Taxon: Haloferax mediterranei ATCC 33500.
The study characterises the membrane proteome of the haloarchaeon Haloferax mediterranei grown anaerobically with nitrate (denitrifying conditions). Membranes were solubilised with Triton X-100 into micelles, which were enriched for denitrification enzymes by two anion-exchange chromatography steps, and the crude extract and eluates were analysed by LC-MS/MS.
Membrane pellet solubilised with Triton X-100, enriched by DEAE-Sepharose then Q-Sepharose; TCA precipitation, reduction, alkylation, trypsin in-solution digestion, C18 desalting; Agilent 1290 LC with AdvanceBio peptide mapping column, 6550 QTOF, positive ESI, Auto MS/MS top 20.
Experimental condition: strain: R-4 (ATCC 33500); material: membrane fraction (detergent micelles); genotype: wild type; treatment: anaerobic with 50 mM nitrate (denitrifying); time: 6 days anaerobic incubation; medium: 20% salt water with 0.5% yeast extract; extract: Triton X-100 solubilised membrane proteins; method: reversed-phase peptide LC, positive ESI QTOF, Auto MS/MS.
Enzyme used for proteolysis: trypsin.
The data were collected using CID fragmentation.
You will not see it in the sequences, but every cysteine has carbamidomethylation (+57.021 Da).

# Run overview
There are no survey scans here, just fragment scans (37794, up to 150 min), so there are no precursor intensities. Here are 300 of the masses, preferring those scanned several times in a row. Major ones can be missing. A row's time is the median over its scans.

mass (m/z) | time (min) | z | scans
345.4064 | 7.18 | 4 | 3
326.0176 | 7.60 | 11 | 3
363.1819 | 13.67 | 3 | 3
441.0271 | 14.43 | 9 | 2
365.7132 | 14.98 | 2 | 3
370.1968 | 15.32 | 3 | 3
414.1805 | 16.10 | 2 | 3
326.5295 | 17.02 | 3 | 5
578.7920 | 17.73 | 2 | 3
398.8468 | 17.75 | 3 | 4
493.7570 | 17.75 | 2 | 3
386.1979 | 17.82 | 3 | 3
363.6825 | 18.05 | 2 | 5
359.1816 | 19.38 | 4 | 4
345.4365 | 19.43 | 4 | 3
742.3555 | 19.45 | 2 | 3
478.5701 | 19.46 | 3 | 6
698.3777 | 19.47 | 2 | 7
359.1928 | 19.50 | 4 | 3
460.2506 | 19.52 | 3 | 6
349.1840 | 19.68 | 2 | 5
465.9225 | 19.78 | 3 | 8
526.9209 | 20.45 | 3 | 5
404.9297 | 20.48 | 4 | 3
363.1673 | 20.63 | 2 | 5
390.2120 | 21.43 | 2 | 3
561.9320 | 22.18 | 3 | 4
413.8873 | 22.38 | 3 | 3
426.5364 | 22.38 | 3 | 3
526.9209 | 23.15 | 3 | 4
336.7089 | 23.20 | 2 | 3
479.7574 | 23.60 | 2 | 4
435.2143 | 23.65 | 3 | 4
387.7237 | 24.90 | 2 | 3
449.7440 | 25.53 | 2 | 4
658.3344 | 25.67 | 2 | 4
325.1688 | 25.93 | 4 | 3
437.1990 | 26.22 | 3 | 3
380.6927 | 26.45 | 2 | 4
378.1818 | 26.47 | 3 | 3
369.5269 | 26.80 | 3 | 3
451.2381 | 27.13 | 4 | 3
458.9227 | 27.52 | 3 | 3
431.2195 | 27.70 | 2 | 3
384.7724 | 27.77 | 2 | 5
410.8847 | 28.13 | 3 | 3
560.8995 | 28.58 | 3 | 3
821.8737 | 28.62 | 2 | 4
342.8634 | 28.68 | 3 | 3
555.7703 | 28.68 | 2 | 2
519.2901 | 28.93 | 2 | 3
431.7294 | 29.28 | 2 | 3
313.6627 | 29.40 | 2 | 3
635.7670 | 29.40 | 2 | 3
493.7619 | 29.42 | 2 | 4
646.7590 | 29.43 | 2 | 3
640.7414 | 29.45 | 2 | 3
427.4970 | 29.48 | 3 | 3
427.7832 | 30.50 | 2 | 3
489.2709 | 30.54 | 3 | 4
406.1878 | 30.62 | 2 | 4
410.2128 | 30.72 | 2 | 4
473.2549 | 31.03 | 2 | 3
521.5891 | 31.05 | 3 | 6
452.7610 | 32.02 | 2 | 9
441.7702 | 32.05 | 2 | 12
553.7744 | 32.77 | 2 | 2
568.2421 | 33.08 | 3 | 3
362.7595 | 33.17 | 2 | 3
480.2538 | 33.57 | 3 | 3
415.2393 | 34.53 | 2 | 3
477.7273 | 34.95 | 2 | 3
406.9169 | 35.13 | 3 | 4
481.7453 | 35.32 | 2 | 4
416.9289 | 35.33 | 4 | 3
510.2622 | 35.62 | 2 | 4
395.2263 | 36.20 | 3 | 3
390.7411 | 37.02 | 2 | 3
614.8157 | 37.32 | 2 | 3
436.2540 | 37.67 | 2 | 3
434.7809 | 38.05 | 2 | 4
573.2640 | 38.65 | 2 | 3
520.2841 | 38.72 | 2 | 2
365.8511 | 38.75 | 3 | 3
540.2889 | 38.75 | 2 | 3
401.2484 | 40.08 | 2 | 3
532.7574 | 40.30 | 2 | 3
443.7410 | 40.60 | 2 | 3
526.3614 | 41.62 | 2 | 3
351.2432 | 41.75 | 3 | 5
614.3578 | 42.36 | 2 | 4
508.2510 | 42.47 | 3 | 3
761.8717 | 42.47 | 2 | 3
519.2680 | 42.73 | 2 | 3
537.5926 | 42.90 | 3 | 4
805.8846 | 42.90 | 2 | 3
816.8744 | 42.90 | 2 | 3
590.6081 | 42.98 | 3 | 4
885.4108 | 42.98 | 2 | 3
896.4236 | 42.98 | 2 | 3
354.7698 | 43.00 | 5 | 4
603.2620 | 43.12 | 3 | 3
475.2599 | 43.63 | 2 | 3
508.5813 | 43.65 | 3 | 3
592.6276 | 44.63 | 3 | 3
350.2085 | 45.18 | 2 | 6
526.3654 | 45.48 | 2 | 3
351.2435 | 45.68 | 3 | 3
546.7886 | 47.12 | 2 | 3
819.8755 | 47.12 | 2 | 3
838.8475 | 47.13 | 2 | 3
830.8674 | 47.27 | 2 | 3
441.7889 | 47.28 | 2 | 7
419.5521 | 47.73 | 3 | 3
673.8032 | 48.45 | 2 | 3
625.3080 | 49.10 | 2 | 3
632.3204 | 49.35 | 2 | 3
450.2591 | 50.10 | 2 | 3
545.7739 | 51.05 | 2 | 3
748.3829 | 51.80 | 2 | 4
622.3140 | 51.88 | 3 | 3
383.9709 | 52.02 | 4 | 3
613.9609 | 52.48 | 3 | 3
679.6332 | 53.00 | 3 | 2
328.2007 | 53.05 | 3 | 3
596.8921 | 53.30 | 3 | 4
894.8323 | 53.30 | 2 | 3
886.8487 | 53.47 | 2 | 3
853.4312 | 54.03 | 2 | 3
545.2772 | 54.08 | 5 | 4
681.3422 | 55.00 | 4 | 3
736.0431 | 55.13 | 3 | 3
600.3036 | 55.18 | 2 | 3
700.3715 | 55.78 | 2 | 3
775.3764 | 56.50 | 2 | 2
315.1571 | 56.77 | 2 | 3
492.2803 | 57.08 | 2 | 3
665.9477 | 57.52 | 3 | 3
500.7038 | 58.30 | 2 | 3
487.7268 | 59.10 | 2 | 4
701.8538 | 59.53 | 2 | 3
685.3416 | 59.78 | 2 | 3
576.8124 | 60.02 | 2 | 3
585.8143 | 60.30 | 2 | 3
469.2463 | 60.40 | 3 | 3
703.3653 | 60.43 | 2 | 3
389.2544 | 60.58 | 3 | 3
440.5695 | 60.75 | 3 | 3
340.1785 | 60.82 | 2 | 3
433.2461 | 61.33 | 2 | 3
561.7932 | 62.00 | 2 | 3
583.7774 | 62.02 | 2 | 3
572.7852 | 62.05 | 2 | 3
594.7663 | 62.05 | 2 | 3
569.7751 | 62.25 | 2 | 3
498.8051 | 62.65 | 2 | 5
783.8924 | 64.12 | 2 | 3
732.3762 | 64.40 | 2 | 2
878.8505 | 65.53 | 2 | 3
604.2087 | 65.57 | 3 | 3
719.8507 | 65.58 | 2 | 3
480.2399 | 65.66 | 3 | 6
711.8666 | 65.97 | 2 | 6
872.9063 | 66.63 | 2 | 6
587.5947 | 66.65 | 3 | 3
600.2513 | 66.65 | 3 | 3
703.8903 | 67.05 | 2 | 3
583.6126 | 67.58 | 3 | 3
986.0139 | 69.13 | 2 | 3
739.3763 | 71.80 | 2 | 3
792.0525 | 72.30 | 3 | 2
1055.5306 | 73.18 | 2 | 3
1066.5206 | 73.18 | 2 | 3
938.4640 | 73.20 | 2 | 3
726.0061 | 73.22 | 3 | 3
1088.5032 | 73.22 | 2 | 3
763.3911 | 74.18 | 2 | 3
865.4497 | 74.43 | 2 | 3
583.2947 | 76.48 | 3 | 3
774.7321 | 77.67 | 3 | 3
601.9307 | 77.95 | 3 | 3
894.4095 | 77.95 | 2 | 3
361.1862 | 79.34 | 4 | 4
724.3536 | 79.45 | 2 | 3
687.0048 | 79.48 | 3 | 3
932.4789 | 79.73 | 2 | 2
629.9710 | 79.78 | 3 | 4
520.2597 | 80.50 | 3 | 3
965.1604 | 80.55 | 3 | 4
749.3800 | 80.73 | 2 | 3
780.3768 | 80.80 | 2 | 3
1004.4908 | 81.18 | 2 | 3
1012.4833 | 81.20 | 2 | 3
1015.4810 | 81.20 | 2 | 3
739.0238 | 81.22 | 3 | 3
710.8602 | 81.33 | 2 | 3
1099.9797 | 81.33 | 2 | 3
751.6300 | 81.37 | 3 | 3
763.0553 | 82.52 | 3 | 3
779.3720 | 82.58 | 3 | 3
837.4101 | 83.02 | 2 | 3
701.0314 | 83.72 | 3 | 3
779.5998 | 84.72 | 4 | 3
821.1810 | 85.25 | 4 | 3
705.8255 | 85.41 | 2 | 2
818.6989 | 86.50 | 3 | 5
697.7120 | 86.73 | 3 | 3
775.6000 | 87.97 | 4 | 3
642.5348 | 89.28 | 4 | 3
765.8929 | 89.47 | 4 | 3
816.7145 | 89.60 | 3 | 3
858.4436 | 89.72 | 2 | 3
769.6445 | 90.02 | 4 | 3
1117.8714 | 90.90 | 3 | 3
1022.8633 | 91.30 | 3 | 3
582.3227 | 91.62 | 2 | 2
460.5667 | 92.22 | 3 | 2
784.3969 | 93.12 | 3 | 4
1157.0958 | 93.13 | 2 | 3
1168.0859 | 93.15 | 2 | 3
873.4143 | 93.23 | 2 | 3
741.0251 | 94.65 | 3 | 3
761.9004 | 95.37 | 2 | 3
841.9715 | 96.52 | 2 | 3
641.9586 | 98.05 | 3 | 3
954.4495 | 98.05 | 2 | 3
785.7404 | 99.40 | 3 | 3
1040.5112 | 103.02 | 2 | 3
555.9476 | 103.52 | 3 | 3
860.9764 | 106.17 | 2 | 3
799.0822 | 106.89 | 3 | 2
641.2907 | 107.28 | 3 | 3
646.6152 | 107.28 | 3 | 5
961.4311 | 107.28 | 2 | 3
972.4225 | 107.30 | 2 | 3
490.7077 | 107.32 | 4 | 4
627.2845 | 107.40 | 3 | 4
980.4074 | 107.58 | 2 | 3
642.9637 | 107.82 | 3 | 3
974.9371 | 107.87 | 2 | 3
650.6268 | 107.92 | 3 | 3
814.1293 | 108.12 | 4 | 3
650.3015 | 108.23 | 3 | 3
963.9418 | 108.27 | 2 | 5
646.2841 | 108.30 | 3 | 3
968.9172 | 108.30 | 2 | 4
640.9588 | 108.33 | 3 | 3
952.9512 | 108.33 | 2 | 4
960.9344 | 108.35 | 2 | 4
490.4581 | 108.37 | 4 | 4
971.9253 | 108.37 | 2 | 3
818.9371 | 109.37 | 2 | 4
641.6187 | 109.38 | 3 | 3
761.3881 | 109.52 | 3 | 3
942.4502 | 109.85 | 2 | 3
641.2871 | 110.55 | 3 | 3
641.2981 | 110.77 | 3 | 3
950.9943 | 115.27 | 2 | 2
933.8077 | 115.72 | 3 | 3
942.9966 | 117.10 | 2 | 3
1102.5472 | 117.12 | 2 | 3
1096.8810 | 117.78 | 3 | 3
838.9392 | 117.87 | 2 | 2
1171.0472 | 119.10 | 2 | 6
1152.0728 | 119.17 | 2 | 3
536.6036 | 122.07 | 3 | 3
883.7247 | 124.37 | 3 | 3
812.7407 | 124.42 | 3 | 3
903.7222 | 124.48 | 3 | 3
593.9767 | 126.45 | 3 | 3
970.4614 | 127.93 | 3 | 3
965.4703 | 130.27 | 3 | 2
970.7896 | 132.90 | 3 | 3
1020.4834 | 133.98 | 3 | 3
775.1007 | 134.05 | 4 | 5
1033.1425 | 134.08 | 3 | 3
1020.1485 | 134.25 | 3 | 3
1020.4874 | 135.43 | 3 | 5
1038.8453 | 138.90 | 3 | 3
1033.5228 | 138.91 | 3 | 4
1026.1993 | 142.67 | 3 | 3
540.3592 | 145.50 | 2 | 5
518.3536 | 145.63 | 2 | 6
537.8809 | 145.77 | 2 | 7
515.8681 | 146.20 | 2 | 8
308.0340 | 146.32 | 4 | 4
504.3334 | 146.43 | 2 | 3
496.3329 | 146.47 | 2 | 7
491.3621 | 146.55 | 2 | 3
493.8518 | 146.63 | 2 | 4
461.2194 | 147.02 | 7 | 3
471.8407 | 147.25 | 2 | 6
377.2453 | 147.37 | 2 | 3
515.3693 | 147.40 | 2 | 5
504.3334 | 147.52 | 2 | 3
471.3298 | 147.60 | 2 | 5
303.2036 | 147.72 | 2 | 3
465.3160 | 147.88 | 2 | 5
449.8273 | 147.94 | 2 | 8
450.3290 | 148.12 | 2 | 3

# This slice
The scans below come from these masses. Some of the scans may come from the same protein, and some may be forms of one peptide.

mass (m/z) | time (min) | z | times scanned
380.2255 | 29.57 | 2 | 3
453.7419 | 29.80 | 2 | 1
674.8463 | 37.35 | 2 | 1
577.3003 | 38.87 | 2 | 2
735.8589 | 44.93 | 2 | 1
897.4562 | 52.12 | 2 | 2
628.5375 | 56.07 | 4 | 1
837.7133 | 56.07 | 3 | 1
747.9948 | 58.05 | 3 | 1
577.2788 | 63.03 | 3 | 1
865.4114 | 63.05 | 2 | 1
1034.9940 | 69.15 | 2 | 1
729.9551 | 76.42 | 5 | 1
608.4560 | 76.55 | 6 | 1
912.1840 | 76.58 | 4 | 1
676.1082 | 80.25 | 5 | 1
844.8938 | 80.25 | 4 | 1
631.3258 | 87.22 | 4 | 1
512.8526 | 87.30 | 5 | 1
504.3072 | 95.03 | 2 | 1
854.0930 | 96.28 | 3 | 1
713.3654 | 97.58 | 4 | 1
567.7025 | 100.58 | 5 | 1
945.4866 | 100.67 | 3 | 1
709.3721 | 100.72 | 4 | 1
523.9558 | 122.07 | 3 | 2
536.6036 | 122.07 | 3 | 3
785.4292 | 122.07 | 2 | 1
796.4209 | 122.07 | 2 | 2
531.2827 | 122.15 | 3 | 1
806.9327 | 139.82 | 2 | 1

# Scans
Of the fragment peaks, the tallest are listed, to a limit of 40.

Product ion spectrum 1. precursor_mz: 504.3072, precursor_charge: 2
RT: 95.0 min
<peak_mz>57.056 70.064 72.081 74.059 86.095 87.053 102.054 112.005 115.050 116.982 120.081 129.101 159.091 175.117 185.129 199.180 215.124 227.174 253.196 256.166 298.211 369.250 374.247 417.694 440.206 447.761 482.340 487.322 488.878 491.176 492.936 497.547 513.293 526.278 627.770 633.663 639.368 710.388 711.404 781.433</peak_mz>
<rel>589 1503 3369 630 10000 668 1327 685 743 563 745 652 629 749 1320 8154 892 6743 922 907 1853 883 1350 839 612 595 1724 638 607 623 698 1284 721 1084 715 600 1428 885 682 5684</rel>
Possible sequences:
  LLAALFGFR, 99%
Fragment ions: {"Imm-L/I": 86.095, "Imm-F": 120.081, "y1": 175.117, "internal LA": 185.129, "a2": 199.180, "b2": 227.174, "internal LAA": 256.166, "b3": 298.211, "b4": 369.250, "y8(2+)": 447.761, "b5": 482.340, "y4": 526.278, "y5": 639.368, "y6": 710.388, "y7": 781.433}

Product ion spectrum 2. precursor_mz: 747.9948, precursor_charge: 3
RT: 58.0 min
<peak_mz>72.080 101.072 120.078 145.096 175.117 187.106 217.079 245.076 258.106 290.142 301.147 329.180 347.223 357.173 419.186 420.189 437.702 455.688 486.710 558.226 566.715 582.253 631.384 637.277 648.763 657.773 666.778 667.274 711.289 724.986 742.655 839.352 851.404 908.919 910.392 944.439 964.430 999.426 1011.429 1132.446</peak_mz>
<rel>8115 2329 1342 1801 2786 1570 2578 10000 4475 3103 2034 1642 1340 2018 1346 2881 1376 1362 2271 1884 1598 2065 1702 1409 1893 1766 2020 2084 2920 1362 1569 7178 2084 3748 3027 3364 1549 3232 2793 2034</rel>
Possible sequences:
  DEAGFDHLSCVTAQEYEDR, 90%
Fragment ions: {"Imm-V": 72.080, "Imm-Q": 101.072, "Imm-F": 120.078, "y1": 175.117, "a2": 217.079, "b2": 245.076, "internal QE": 258.106, "y2": 290.142, "internal TAQ": 301.147, "y3": 419.186, "y7(2+)": 455.688, "b9(2+)": 486.710, "b10(2+)": 566.715, "y4": 582.253, "b12-H2O(2+)": 657.773, "b12(2+)": 666.778, "b12(2+) M+1": 667.274, "y5": 711.289, "y6": 839.352, "y7": 910.392, "y17(2+)": 999.426, "y8": 1011.429, "b10": 1132.446}

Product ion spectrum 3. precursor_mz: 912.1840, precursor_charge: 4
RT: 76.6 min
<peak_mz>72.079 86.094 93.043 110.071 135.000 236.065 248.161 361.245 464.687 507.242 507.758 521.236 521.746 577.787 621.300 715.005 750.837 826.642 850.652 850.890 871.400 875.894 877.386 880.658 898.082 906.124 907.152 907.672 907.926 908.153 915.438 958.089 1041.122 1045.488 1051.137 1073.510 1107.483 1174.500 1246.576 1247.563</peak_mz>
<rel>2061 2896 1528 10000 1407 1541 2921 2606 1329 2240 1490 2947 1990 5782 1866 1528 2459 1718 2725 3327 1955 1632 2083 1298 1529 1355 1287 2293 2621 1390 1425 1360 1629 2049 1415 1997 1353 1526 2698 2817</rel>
Possible sequences:
  LRDEAGFDHLSCVTAQEYEDRYESIYHLTK, 60%
Fragment ions: {"Imm-H": 110.071, "y2": 248.161, "y3": 361.245, "b10(2+)": 577.787, "b11(2+)": 621.300, "precursor-H2O(4+)": 907.672, "precursor-NH3(4+)": 907.926, "b24(3+)": 958.089, "y17(2+)": 1073.510, "y20(2+)": 1246.576}

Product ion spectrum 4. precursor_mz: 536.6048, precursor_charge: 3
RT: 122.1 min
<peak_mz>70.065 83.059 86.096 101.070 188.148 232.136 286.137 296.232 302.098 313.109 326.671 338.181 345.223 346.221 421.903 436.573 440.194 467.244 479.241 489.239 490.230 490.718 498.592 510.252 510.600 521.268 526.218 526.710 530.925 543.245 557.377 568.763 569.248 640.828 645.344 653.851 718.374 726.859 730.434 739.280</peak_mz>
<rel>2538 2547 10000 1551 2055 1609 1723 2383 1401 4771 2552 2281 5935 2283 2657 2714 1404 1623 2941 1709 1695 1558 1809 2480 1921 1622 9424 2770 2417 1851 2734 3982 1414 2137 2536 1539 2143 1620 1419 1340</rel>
Possible sequences:
  GDELAELLGDLVIGR and a calcium ion in place of two protons (+37.947 Da), position not fixed by the fragments, 25%
Fragment ions: {"Imm-L/I": 86.096, "y2": 232.136, "internal LGD": 286.137, "b3": 302.098, "y3": 345.223, "precursor-NH3(3+)": 530.925, "y5": 557.377, "y12-NH3(2+)": 645.344, "y12(2+)": 653.851, "y13(2+)": 718.374}

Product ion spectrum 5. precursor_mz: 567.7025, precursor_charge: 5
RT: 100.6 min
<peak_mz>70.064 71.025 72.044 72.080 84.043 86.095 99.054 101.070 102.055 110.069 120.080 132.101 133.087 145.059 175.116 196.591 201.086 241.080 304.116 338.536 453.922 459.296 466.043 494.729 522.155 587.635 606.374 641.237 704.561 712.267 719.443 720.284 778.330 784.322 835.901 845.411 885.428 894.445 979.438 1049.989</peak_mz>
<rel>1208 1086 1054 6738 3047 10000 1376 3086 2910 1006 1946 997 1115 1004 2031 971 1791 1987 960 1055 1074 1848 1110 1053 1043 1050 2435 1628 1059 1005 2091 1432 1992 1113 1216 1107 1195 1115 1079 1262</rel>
Possible sequences:
  EEHMNAPGLVIRPDEVQEALFK[Carbamyl]LR, 40%
Fragment ions: {"Imm-P": 70.064, "Imm-V": 72.080, "Imm-L/I": 86.095, "Imm-Q": 101.070, "a1": 102.055, "Imm-H": 110.069, "Imm-F": 120.080, "y1": 175.116, "internal EA": 201.086, "b2-H2O": 241.080, "y3": 459.296, "y4": 606.374, "b5": 641.237, "b6": 712.267, "y5": 719.443, "b15-H2O(2+)": 835.901, "b16-H2O(2+)": 885.428, "b16(2+)": 894.445, "b9": 979.438, "b19-NH3(2+)": 1049.989}

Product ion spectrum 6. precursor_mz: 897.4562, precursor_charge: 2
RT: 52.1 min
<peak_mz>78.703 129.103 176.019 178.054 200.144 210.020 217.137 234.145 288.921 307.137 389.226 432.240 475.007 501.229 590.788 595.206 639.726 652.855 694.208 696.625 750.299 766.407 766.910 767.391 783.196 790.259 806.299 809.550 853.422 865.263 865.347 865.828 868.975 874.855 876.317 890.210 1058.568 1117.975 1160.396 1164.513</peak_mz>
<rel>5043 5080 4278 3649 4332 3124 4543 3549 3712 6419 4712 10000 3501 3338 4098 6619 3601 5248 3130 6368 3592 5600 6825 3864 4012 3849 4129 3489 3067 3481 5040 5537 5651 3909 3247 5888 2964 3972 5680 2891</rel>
Possible sequences:
  FDDRTDEVSVVVPTSK, 90%
Fragment ions: {"y1-H2O": 129.103, "y2": 234.145, "y4": 432.240, "b6": 750.299, "y14(2+)": 766.407, "y14(2+) M+1": 766.910, "b10": 1164.513}

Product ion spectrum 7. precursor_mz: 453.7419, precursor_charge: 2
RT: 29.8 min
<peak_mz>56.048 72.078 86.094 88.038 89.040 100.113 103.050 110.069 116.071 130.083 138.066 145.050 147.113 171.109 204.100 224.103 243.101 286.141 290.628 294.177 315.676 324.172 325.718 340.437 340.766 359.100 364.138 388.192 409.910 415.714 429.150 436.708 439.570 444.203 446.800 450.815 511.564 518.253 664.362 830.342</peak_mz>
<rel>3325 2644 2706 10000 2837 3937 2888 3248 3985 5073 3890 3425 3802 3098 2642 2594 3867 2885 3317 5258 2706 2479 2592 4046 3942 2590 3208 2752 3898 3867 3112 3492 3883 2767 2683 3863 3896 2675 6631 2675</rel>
Possible sequences:
  NQQLEFK, 90%
Fragment ions: {"Imm-L/I": 86.094, "y1": 147.113, "y2": 294.177, "y5-NH3(2+)": 324.172, "y5": 664.362}

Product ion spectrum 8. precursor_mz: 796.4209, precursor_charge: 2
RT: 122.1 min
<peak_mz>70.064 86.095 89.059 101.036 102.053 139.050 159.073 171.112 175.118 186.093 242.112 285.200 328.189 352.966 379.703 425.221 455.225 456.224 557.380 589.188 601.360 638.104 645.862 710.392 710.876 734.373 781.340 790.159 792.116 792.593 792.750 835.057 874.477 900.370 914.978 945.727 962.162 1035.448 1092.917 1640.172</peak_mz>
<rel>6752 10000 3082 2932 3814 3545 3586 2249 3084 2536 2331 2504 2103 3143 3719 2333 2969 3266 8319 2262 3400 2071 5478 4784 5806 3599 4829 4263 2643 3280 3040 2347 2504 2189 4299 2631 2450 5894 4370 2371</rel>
Possible sequences: unidentified

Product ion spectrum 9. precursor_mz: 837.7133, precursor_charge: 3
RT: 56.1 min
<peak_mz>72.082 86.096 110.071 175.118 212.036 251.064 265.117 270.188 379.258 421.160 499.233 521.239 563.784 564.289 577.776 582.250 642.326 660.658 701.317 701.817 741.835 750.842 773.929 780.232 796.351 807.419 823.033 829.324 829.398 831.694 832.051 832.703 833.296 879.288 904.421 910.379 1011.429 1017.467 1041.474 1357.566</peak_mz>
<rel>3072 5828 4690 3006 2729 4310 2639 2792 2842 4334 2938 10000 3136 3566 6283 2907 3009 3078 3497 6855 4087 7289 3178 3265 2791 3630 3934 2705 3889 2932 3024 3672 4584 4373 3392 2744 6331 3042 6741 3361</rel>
Relative to scan 2, the neutral mass is about 269.16 Da heavier. The peaks in common include scan 2's y1, y4, y7 and y8.
Possible sequences:
  LRDEAGFDHLSCVTAQEYEDR, 99%
Fragment ions: {"Imm-V": 72.082, "Imm-L/I": 86.096, "Imm-H": 110.071, "y1": 175.118, "b2": 270.188, "b9(2+)": 521.239, "b10(2+)": 577.776, "y4": 582.250, "b6": 642.326, "b12(2+)": 701.317, "b13-H2O(2+)": 741.835, "b13(2+)": 750.842, "precursor-H2O(3+)": 831.694, "precursor-NH3(3+)": 832.051, "b8": 904.421, "y7": 910.379, "y8": 1011.429, "b9": 1041.474, "y11": 1357.566}

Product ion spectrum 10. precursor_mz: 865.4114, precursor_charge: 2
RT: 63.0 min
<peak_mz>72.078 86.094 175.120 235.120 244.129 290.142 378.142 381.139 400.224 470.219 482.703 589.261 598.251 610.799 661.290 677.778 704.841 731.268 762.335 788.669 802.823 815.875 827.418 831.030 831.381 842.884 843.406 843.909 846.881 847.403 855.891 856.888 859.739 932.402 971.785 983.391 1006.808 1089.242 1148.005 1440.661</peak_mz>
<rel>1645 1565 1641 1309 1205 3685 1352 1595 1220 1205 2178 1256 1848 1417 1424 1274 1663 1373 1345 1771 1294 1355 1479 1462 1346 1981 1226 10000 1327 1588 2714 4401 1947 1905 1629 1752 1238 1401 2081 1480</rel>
Possible sequences: none found

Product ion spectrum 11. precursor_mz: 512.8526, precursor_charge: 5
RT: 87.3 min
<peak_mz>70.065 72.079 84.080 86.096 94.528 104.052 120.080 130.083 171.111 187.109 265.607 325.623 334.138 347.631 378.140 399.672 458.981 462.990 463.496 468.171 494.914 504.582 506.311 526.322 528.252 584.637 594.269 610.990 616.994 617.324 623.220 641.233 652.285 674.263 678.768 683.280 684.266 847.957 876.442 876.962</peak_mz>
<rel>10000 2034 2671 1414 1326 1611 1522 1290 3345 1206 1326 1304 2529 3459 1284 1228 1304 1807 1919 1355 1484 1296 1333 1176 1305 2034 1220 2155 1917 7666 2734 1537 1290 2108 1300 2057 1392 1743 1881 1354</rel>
Possible sequences: not identified

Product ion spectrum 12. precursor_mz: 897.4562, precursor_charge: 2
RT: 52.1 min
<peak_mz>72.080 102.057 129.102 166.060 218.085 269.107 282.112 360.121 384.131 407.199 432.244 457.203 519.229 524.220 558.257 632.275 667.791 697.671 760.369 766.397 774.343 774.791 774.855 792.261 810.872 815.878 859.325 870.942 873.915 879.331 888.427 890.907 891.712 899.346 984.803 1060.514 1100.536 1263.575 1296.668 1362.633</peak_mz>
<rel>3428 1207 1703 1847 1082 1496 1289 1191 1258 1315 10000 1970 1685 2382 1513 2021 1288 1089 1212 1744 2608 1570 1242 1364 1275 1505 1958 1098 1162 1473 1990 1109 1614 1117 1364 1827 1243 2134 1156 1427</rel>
Possible sequences:
  FDDRTDEVSVVVPTSK, 90%
Fragment ions: {"Imm-V": 72.080, "y1-H2O": 129.102, "b3-H2O": 360.121, "y4": 432.244, "b9-H2O(2+)": 524.220, "y14(2+)": 766.397, "b15-NH3(2+)": 815.878, "b7": 879.331, "precursor-H2O(2+)": 888.427, "b11": 1263.575, "b12": 1362.633}

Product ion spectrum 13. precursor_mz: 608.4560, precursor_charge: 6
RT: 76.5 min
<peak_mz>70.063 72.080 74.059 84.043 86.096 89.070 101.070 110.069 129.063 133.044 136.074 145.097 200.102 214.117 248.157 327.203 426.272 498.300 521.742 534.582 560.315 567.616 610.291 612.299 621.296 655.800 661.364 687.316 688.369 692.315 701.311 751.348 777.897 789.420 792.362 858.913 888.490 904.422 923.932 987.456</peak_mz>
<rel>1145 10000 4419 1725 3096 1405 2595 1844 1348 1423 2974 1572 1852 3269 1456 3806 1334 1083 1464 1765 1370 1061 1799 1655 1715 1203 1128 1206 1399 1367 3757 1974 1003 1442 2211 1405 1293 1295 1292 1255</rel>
Possible sequences:
  LRDEAGFDHLSCVTAQEYEDRYESIYHLTK, 90%
Fragment ions: {"Imm-V": 72.080, "y1(2+)": 74.059, "Imm-E-H2O": 84.043, "Imm-L/I": 86.096, "Imm-Q": 101.070, "Imm-H": 110.069, "Imm-C(cam)": 133.044, "Imm-Y": 136.074, "internal AQ": 200.102, "y2": 248.157, "y4": 498.300, "b14(3+)": 534.582, "b11-H2O(2+)": 612.299, "b11(2+)": 621.296, "y5": 661.364, "b12-H2O(2+)": 692.315, "b12(2+)": 701.311, "b14-H2O(2+)": 792.362, "y13(2+)": 858.913, "b8": 904.422, "y15(2+)": 987.456}

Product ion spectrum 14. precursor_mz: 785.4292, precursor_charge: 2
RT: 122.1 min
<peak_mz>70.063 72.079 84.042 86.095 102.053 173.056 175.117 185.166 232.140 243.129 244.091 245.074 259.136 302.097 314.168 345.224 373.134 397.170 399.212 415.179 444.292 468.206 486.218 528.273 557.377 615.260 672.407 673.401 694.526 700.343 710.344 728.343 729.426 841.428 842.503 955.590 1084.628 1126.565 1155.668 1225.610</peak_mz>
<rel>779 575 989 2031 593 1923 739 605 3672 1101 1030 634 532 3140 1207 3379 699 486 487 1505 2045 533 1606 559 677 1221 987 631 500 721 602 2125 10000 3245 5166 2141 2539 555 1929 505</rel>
Possible sequences:
  GDELAELLGDLVIGR, 99%
Fragment ions: {"Imm-V": 72.079, "Imm-L/I": 86.095, "Imm-E": 102.053, "b2": 173.056, "y1": 175.117, "y2": 232.140, "internal DE": 245.074, "b3": 302.097, "internal ELA": 314.168, "y3": 345.224, "b4-H2O": 397.170, "b4": 415.179, "y4": 444.292, "b5-H2O": 468.206, "b5": 486.218, "y5": 557.377, "b6": 615.260, "y6": 672.407, "b7-H2O": 710.344, "b7": 728.343, "y7": 729.426, "b8": 841.428, "y8": 842.503, "y9": 955.590, "y10": 1084.628, "b11": 1126.565, "y11": 1155.668, "b12": 1225.610}

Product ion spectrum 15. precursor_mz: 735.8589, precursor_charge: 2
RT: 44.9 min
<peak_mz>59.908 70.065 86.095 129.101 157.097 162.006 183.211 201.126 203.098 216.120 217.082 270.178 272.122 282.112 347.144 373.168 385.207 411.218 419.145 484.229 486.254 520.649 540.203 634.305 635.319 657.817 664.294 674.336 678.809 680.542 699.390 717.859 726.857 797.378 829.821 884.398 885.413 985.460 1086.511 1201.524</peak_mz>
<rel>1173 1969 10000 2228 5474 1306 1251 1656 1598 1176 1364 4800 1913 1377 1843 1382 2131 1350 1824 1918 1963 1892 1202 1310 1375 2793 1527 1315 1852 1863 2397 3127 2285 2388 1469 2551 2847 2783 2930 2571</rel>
Possible sequences:
  GVLDTTSYTDTAAR, 99%
Fragment ions: {"Imm-L/I": 86.095, "a2": 129.101, "b2": 157.097, "internal DT": 217.082, "b3": 270.178, "b4": 385.207, "y9-H2O(2+)": 484.229, "b5": 486.254, "y6": 634.305, "y12(2+)": 657.817, "b7": 674.336, "precursor-H2O(2+)": 726.857, "y7": 797.378, "y8": 884.398, "y9": 985.460, "y10": 1086.511, "y11": 1201.524}

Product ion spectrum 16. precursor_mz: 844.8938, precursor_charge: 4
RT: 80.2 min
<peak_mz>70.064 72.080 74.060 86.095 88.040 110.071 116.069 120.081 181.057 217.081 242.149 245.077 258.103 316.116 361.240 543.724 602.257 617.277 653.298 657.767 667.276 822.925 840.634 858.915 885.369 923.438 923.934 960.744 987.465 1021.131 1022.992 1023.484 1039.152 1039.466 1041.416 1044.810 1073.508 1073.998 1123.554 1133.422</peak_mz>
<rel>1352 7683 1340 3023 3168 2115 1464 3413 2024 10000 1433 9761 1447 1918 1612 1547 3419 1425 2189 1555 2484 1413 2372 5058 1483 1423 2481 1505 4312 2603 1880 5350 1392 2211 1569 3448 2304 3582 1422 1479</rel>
Compared with scan 13, the neutral mass is about 269.15 Da lighter. Recurring here: scan 13's y1(2+), y13(2+) and y15(2+).
Possible sequences:
  DEAGFDHLSCVTAQEYEDRYESIYHLTK, 90%
Fragment ions: {"Imm-V": 72.080, "y1(2+)": 74.060, "Imm-L/I": 86.095, "a1": 88.040, "Imm-H": 110.071, "y2-NH3(2+)": 116.069, "Imm-F": 120.081, "a2": 217.081, "b2": 245.077, "b3": 316.116, "y3": 361.240, "b12-H2O(2+)": 657.767, "precursor-NH3(4+)": 840.634, "y13(2+)": 858.915, "b8": 885.369, "y14(2+)": 923.438, "y14(2+) M+1": 923.934, "y15(2+)": 987.465, "y25(3+)": 1021.131, "y16(2+)": 1022.992, "y26(3+)": 1044.810, "y17(2+)": 1073.508}

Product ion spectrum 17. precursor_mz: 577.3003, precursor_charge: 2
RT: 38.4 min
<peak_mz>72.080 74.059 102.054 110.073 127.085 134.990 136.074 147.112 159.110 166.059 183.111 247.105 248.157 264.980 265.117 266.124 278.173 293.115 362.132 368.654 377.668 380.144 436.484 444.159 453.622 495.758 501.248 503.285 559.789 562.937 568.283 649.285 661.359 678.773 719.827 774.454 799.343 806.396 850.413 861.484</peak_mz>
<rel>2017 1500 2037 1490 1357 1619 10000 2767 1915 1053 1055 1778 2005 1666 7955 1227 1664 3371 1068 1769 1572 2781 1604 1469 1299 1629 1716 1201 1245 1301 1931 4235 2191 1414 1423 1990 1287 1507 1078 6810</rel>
Possible sequences:
  YESIYHLTK, 99%
Fragment ions: {"Imm-T": 74.059, "Imm-E": 102.054, "Imm-H": 110.073, "Imm-Y": 136.074, "y1": 147.112, "y2": 248.157, "a2": 265.117, "b2": 293.115, "b3-H2O": 362.132, "b3": 380.144, "y8(2+)": 495.758, "precursor-H2O(2+)": 568.283, "y5": 661.359, "y6": 774.454, "y7": 861.484}

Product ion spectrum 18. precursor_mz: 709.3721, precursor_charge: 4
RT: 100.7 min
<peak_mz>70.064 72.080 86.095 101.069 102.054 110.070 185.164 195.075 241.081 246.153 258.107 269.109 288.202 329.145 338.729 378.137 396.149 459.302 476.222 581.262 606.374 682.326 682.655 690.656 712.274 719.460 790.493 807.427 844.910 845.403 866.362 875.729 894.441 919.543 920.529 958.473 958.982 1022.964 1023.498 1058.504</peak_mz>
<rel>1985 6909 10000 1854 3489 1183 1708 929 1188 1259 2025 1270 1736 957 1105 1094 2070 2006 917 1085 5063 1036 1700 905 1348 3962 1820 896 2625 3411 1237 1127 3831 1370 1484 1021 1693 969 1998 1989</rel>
Possible sequences:
  EEHMNAPGLVIRPDEVQEALFK[Carbamyl]LR, 40%
Fragment ions: {"Imm-P": 70.064, "Imm-V": 72.080, "Imm-L/I": 86.095, "a1": 102.054, "Imm-H": 110.070, "b2-H2O": 241.081, "internal QE": 258.107, "internal HM": 269.109, "y2": 288.202, "internal QEA": 329.145, "b3-H2O": 378.137, "b3": 396.149, "y3": 459.302, "y4": 606.374, "b18(3+)": 682.326, "b18(3+) M+1": 682.655, "b6": 712.274, "y5": 719.460, "y6": 790.493, "b15(2+)": 844.910, "b8": 866.362, "b16(2+)": 894.441, "y7": 919.543, "b17(2+)": 958.473, "b17(2+) M+1": 958.982, "b19(2+)": 1058.504}

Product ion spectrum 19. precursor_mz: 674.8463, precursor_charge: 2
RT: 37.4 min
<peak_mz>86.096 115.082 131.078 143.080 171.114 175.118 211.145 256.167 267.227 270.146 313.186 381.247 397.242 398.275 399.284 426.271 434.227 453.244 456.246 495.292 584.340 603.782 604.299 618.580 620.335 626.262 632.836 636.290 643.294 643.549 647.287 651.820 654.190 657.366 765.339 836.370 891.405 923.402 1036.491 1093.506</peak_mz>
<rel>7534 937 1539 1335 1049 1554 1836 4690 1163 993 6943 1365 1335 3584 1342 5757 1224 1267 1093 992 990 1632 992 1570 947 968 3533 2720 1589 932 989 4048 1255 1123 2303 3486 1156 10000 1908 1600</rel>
Possible sequences:
  AALGISAESDATSR, 90%
Fragment ions: {"Imm-L/I": 86.096, "b2": 143.080, "internal LG": 171.114, "y1": 175.118, "b3": 256.167, "b4": 313.186, "a5": 398.275, "b5": 426.271, "y4": 434.227, "b6-H2O": 495.292, "b7": 584.340, "y6": 636.290, "y7": 765.339, "y8": 836.370, "y9": 923.402, "y10": 1036.491, "y11": 1093.506}

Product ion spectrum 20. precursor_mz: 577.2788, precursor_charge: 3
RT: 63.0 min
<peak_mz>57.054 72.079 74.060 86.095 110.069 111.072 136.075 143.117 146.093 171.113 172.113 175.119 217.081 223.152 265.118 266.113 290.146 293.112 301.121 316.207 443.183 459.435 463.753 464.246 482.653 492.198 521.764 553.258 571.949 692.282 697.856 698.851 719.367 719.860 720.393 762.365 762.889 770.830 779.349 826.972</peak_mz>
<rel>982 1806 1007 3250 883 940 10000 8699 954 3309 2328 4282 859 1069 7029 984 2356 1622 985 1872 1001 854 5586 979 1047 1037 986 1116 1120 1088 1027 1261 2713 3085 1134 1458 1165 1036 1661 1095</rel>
Possible sequences: not identified

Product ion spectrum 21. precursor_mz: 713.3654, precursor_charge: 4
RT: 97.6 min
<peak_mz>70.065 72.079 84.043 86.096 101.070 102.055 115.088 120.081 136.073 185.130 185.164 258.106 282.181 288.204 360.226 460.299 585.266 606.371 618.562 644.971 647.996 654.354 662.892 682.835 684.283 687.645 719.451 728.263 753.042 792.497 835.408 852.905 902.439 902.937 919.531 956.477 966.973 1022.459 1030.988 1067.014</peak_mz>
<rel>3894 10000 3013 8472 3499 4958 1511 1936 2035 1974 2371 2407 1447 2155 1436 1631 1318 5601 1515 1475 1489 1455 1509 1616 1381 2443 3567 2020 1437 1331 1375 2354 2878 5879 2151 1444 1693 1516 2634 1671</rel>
Possible sequences:
  EEHM[Oxidation]NAPGLVIRPDEVQEALFK[Carbamyl]LR, 40%
Fragment ions: {"Imm-P": 70.065, "Imm-V": 72.079, "Imm-E-H2O": 84.043, "Imm-L/I": 86.096, "Imm-Q": 101.070, "a1": 102.055, "Imm-F": 120.081, "internal AL": 185.130, "internal QE": 258.106, "y2": 288.204, "y5(2+)": 360.226, "y4": 606.371, "y5": 719.451, "b6": 728.263, "b15(2+)": 852.905, "b16(2+)": 902.439, "b16(2+) M+1": 902.937, "y7": 919.531, "b18-NH3(2+)": 1022.459, "b18(2+)": 1030.988}

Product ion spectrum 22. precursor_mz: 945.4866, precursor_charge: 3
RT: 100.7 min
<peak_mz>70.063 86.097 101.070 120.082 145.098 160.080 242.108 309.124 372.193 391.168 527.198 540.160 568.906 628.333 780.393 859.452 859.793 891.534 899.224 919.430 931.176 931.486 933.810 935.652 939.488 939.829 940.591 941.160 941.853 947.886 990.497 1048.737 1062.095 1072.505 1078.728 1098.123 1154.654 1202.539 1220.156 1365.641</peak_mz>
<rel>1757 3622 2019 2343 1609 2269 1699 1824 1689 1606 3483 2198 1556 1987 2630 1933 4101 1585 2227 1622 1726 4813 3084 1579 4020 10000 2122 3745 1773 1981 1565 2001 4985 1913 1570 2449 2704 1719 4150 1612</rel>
Possible sequences: no peptide assigned

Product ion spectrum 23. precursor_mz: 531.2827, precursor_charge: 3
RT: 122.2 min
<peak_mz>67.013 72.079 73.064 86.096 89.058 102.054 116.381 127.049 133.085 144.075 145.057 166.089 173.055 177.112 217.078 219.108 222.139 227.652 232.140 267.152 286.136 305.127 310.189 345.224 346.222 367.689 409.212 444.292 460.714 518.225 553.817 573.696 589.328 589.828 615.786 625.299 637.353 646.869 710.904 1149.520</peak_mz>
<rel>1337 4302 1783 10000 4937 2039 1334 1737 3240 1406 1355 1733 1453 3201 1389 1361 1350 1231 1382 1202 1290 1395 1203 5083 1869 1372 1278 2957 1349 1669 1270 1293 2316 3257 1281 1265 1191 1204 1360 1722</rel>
Possible sequences:
  GDELAELLGDLVIGR with a sodium ion in place of a proton (+21.982 Da); the site is not settled, 40%
Fragment ions: {"Imm-V": 72.079, "Imm-L/I": 86.096, "Imm-E": 102.054, "b2": 173.055, "y2": 232.140, "y3": 345.224, "y4": 444.292, "y10(2+)": 553.817, "y11(2+)": 589.328, "y11(2+) M+1": 589.828, "y12-NH3(2+)": 637.353}

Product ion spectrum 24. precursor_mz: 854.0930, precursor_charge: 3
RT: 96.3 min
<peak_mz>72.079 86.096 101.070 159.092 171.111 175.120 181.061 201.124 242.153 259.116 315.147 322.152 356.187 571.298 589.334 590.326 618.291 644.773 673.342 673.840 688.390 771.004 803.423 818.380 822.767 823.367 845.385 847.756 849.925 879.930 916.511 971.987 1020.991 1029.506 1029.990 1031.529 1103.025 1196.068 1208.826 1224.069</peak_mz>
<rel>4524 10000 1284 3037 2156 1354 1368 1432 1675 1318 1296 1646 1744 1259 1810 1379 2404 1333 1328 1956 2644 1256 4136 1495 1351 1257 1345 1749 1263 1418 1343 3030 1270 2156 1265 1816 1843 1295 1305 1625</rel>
Possible sequences:
  IGANFDPSHLYWQDIDVTEAIR, 99%
Fragment ions: {"Imm-V": 72.079, "Imm-L/I": 86.096, "Imm-Q": 101.070, "Imm-W": 159.092, "b2": 171.111, "y1": 175.120, "internal VT": 201.124, "b3": 242.153, "internal WQ": 315.147, "internal PSH": 322.152, "b4": 356.187, "y10-H2O(2+)": 571.298, "y5": 589.334, "b6": 618.291, "y11(2+)": 673.342, "y11(2+) M+1": 673.840, "y6": 688.390, "y7": 803.423, "y14(2+)": 879.930, "y8": 916.511, "y16(2+)": 971.987, "y17-NH3(2+)": 1020.991, "y17(2+)": 1029.506, "y9": 1031.529, "y18(2+)": 1103.025, "y21(2+)": 1224.069}

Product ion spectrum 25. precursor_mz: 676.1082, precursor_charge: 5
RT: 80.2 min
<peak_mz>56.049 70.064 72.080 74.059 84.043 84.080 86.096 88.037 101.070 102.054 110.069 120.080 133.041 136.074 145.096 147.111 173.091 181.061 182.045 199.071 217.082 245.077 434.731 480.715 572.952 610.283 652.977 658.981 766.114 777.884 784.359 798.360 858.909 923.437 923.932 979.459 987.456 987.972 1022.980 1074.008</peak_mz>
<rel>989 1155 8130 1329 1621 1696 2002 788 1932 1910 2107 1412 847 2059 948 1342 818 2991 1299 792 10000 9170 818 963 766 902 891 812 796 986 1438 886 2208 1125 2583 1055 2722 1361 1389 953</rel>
Same neutral mass as scan 16, in a different charge state and at about the same time. The peaks in common include that scan's b2, y1(2+), y13(2+), y14(2+), y15(2+) and y16(2+).
Possible sequences:
  DEAGFDHLSCVTAQEYEDRYESIYHLTK, 60%
Fragment ions: {"Imm-V": 72.080, "y1(2+)": 74.059, "Imm-E-H2O": 84.043, "Imm-K-NH3": 84.080, "Imm-L/I": 86.096, "a1": 88.037, "Imm-Q": 101.070, "Imm-E": 102.054, "Imm-H": 110.069, "Imm-F": 120.080, "Imm-C(cam)": 133.041, "Imm-Y": 136.074, "internal TA-CO": 145.096, "y1": 147.111, "internal TA": 173.091, "a2": 217.082, "b2": 245.077, "y13(3+)": 572.952, "y13(2+)": 858.909, "y14(2+)": 923.437, "y15(2+)": 987.456, "y16(2+)": 1022.980}

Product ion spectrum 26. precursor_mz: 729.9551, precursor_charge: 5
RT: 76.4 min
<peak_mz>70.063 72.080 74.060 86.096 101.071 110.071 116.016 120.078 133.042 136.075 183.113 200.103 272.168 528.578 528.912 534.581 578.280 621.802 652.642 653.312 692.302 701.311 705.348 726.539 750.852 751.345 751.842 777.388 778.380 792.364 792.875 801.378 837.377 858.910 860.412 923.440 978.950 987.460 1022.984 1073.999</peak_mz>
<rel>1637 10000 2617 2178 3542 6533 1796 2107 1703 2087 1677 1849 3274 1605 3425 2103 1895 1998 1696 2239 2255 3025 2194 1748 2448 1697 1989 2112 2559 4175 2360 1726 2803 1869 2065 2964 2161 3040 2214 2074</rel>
The same neutral mass as scan 13, in a different charge state and at about the same time. Shared peaks include that scan's b12(2+), b14(3+), y1(2+), y13(2+) and y15(2+).
Possible sequences:
  LRDEAGFDHLSCVTAQEYEDRYESIYHLTK, 90%
Fragment ions: {"Imm-V": 72.080, "y1(2+)": 74.060, "Imm-L/I": 86.096, "Imm-Q": 101.071, "Imm-H": 110.071, "Imm-F": 120.078, "Imm-C(cam)": 133.042, "Imm-Y": 136.075, "internal AQ": 200.103, "b14(3+)": 534.581, "b12-H2O(2+)": 692.302, "b12(2+)": 701.311, "precursor-NH3(5+)": 726.539, "b13(2+)": 750.852, "y12(2+)": 777.388, "b14-H2O(2+)": 792.364, "b14(2+)": 801.378, "y13(2+)": 858.910, "y14(2+)": 923.440, "y15-NH3(2+)": 978.950, "y15(2+)": 987.460, "y16(2+)": 1022.984}

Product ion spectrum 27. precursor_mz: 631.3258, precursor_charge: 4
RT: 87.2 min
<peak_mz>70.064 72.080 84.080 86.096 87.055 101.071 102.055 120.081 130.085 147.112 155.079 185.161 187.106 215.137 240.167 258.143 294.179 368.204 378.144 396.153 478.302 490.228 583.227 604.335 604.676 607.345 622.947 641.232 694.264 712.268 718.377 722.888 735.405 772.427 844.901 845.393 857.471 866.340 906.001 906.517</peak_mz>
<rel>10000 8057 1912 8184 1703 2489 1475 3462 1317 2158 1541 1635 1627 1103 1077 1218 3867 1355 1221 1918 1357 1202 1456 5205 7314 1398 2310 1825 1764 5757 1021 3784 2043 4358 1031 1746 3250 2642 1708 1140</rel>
Possible sequences:
  EEHMNAPGLVIRPDEVQEALFK, 99%
Fragment ions: {"Imm-P": 70.064, "Imm-V": 72.080, "Imm-K-NH3": 84.080, "Imm-L/I": 86.096, "Imm-N": 87.055, "Imm-Q": 101.071, "a1": 102.055, "Imm-F": 120.081, "y1-NH3": 130.085, "y1": 147.112, "internal PG": 155.079, "y2": 294.179, "y6(2+)": 368.204, "b3-H2O": 378.144, "b3": 396.153, "y4": 478.302, "b9(2+)": 490.228, "y16(3+)": 604.335, "y5": 607.345, "b5": 641.232, "b6-H2O": 694.264, "b6": 712.268, "y6-NH3": 718.377, "y12(2+)": 722.888, "y6": 735.405, "y13(2+)": 772.427, "b15(2+)": 844.901, "y15(2+)": 857.471, "b8": 866.340, "y16(2+)": 906.001}

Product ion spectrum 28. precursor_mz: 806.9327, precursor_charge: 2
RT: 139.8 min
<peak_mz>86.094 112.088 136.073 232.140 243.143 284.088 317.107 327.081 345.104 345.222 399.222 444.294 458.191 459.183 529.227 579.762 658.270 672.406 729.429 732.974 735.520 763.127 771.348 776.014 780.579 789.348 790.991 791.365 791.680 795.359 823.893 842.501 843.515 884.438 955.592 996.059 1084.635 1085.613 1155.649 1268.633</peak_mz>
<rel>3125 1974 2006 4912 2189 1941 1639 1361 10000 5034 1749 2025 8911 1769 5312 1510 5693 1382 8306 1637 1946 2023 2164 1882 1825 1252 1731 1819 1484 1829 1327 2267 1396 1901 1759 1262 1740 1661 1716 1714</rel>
Against scan 14, this peptide measures about 43.01 Da heavier. Shared peaks include scan 14's y2, y3, y4, y6, y7, y8, y9 and y10. Moved by the same mass: that scan's b3 to 345.104, b4 to 458.191, b5 to 529.227, b6 to 658.270, b7 to 771.348.
Possible sequences:
  [Carbamyl]-GDELAELLGDLVIGR, 90%
Fragment ions: {"Imm-L/I": 86.094, "Imm-R-NH3": 112.088, "y2": 232.140, "a3": 317.107, "b3": 345.104, "y3": 345.222, "internal LLGD": 399.222, "y4": 444.294, "b4": 458.191, "b5": 529.227, "b6": 658.270, "y6": 672.406, "y7": 729.429, "b7": 771.348, "y8": 842.501, "b8": 884.438, "y9": 955.592, "y10": 1084.635, "b12": 1268.633}

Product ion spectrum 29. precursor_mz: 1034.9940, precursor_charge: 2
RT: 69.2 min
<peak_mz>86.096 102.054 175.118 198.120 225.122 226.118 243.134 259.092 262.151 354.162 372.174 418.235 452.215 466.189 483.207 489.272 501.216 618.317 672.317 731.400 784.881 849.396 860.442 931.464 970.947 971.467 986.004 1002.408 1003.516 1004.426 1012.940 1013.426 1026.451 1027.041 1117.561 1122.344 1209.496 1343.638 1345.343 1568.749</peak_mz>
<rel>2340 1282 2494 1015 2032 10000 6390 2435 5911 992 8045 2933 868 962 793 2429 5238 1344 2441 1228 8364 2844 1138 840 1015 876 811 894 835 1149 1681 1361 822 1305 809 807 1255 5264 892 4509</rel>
Possible sequences:
  [Acetyl]-SLEEPQPEDAAELEAGVSR, 99%
Fragment ions: {"Imm-L/I": 86.096, "a1": 102.054, "y1": 175.118, "b2-H2O": 225.122, "internal PQ": 226.118, "b2": 243.134, "internal EE": 259.092, "y2": 262.151, "b3-H2O": 354.162, "b3": 372.174, "y4": 418.235, "internal EPQP": 452.215, "b4-H2O": 483.207, "y5": 489.272, "b4": 501.216, "y6": 618.317, "y13(2+)": 672.317, "y7": 731.400, "y15(2+)": 784.881, "y16(2+)": 849.396, "y8": 860.442, "y13": 1343.638, "y15": 1568.749}

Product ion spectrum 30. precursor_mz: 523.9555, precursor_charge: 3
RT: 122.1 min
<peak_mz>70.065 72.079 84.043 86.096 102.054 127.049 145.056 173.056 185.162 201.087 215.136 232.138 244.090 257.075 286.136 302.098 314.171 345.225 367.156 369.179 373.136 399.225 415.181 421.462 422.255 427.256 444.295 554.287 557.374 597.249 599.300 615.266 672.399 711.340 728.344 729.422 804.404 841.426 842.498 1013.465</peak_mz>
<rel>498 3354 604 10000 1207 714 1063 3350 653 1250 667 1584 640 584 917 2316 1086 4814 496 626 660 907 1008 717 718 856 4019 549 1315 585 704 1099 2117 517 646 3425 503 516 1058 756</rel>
Same neutral mass as scan 14, at another charge and at about the same time. Shared peaks include scan 14's b8, y2, y3, y4, y5, y6, y7 and y8.
Possible sequences:
  GDELAELLGDLVIGR, 99%
Fragment ions: {"Imm-V": 72.079, "Imm-E-H2O": 84.043, "Imm-L/I": 86.096, "Imm-E": 102.054, "b2": 173.056, "internal AE": 201.087, "y2": 232.138, "b3": 302.098, "internal ELA": 314.171, "y3": 345.225, "internal LLGD": 399.225, "b4": 415.181, "internal LAEL": 427.256, "y4": 444.295, "y5": 557.374, "b6-H2O": 597.249, "b6": 615.266, "y6": 672.399, "b7": 728.344, "y7": 729.422, "b8": 841.426, "y8": 842.498, "b10": 1013.465}

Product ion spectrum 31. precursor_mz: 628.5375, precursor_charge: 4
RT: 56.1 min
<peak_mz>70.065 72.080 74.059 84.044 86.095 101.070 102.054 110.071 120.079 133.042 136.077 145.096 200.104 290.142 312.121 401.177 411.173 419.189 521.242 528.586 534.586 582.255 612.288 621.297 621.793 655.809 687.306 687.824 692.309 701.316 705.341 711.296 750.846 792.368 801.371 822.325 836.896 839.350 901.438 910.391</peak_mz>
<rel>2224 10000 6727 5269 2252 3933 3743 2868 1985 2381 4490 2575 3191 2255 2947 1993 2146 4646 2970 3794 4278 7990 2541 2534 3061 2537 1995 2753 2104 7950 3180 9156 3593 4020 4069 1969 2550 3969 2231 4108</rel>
Same neutral mass as scan 9, in a different charge state and at about the same time. Shared peaks include that scan's b9(2+), b12(2+), b13(2+), y4 and y7.
Possible sequences:
  LRDEAGFDHLSCVTAQEYEDR, 99%
Fragment ions: {"Imm-V": 72.080, "Imm-T": 74.059, "Imm-E-H2O": 84.044, "Imm-L/I": 86.095, "Imm-Q": 101.070, "Imm-E": 102.054, "Imm-H": 110.071, "Imm-F": 120.079, "Imm-C(cam)": 133.042, "Imm-Y": 136.077, "internal AQ": 200.104, "y2": 290.142, "y3-H2O": 401.177, "y6-H2O(2+)": 411.173, "y3": 419.189, "b9(2+)": 521.242, "b14(3+)": 534.586, "y4": 582.255, "b11-H2O(2+)": 612.288, "b11(2+)": 621.297, "b11(2+) M+1": 621.793, "b12-H2O(2+)": 692.309, "b12(2+)": 701.316, "y5": 711.296, "b13(2+)": 750.846, "b14-H2O(2+)": 792.368, "b14(2+)": 801.371, "y6-NH3": 822.325, "b15(2+)": 836.896, "y6": 839.350, "y7": 910.391}

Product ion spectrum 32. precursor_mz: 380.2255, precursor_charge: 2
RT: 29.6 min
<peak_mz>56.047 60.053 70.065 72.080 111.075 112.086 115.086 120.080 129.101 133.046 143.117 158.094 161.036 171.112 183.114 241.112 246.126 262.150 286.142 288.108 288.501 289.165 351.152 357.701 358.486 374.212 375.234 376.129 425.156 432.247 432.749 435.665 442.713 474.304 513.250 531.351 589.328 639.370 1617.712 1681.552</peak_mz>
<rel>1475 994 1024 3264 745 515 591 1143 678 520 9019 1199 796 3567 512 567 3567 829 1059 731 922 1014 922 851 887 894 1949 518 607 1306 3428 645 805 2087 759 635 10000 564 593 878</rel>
Possible sequences:
  AVDVLSR, 98%
Fragment ions: {"Imm-V": 72.080, "Imm-R-NH3": 112.086, "a2": 143.117, "y1-NH3": 158.094, "b2": 171.112, "y2": 262.150, "b3": 286.142, "y3": 375.234, "y4": 474.304, "y5": 589.328}

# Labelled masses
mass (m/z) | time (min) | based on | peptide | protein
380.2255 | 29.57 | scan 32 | AVDVLSR | AP-endonuclease/AP-lyase / DNA-(Apurinic or apyrimidinic site) lyase (I3R838)
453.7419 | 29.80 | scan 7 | NQQLEFK | Uncharacterized protein (I3R0U6)
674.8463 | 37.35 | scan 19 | AALGISAESDATSR | Uncharacterized protein (I3R0U6)
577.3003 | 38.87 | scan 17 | YESIYHLTK | nuoCD
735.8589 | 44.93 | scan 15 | GVLDTTSYTDTAAR | AP-endonuclease/AP-lyase / DNA-(Apurinic or apyrimidinic site) lyase (I3R838)
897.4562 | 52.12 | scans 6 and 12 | FDDRTDEVSVVVPTSK | nuoCD
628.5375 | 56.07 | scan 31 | LRDEAGFDHLSCVTAQEYEDR | nuoCD
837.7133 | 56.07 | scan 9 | LRDEAGFDHLSCVTAQEYEDR | nuoCD
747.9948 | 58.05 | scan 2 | DEAGFDHLSCVTAQEYEDR | nuoCD
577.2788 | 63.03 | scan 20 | not assigned | -
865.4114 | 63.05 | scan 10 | not assigned | -
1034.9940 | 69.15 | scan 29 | [Acetyl]-SLEEPQPEDAAELEAGVSR | nuoCD
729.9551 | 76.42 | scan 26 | LRDEAGFDHLSCVTAQEYEDRYESIYHLTK | nuoCD
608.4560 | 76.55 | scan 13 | LRDEAGFDHLSCVTAQEYEDRYESIYHLTK | nuoCD
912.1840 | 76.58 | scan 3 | LRDEAGFDHLSCVTAQEYEDRYESIYHLTK (uncertain) | nuoCD, if the peptide is right
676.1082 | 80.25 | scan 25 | DEAGFDHLSCVTAQEYEDRYESIYHLTK (uncertain) | nuoCD, if the peptide is right
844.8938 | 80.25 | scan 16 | DEAGFDHLSCVTAQEYEDRYESIYHLTK | nuoCD
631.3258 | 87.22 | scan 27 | EEHMNAPGLVIRPDEVQEALFK | nuoCD
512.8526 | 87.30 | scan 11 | not assigned | -
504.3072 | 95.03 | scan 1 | LLAALFGFR | Uncharacterized protein (I3R0U6)
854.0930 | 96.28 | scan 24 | IGANFDPSHLYWQDIDVTEAIR | AP-endonuclease/AP-lyase / DNA-(Apurinic or apyrimidinic site) lyase (I3R838)
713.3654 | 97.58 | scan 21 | EEHM[Oxidation]NAPGLVIRPDEVQEALFK[Carbamyl]LR (only a guess) | nuoCD, if the peptide is right
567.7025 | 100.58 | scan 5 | EEHMNAPGLVIRPDEVQEALFK[Carbamyl]LR (only a guess) | nuoCD, if the peptide is right
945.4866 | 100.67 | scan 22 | not assigned | -
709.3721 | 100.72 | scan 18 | EEHMNAPGLVIRPDEVQEALFK[Carbamyl]LR (only a guess) | nuoCD, if the peptide is right
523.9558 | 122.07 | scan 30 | GDELAELLGDLVIGR | nuoCD
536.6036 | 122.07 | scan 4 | GDELAELLGDLVIGR, carrying a calcium ion in place of two protons (+37.947 Da) at an undetermined site (only a guess) | nuoCD, if the peptide is right
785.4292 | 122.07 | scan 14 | GDELAELLGDLVIGR | nuoCD
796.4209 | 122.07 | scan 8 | not assigned | -
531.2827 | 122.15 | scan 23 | GDELAELLGDLVIGR, carrying a sodium ion in place of a proton (+21.982 Da) at an undetermined site (only a guess) | nuoCD, if the peptide is right
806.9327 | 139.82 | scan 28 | [Carbamyl]-GDELAELLGDLVIGR | nuoCD

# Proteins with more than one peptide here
- Scans 1, 7 and 19: 3 peptides of Uncharacterized protein (HFX_0114, I3R0U6). These scans cover residues 9-22, 126-134 and 163-169 of its 201 residues.
- Scans 2, 6, 9, 12, 13, 14, 16, 17, 26, 27, 28, 29, 30 and 31: 9 peptides of NADH dehydrogenase, subunit CD (Ubiquinone) (nuoCD, I3R386). These scans cover residues 2-103 of its 557 residues. Scans 3, 4, 5, 18, 21, 23 and 25 may belong here too.
- Scans 15, 24 and 32: 3 peptides of AP-endonuclease/AP-lyase / DNA-(Apurinic or apyrimidinic site) lyase (HFX_2720, I3R838). These scans cover residues 191-212, 239-252 and 302-308 of its 322 residues.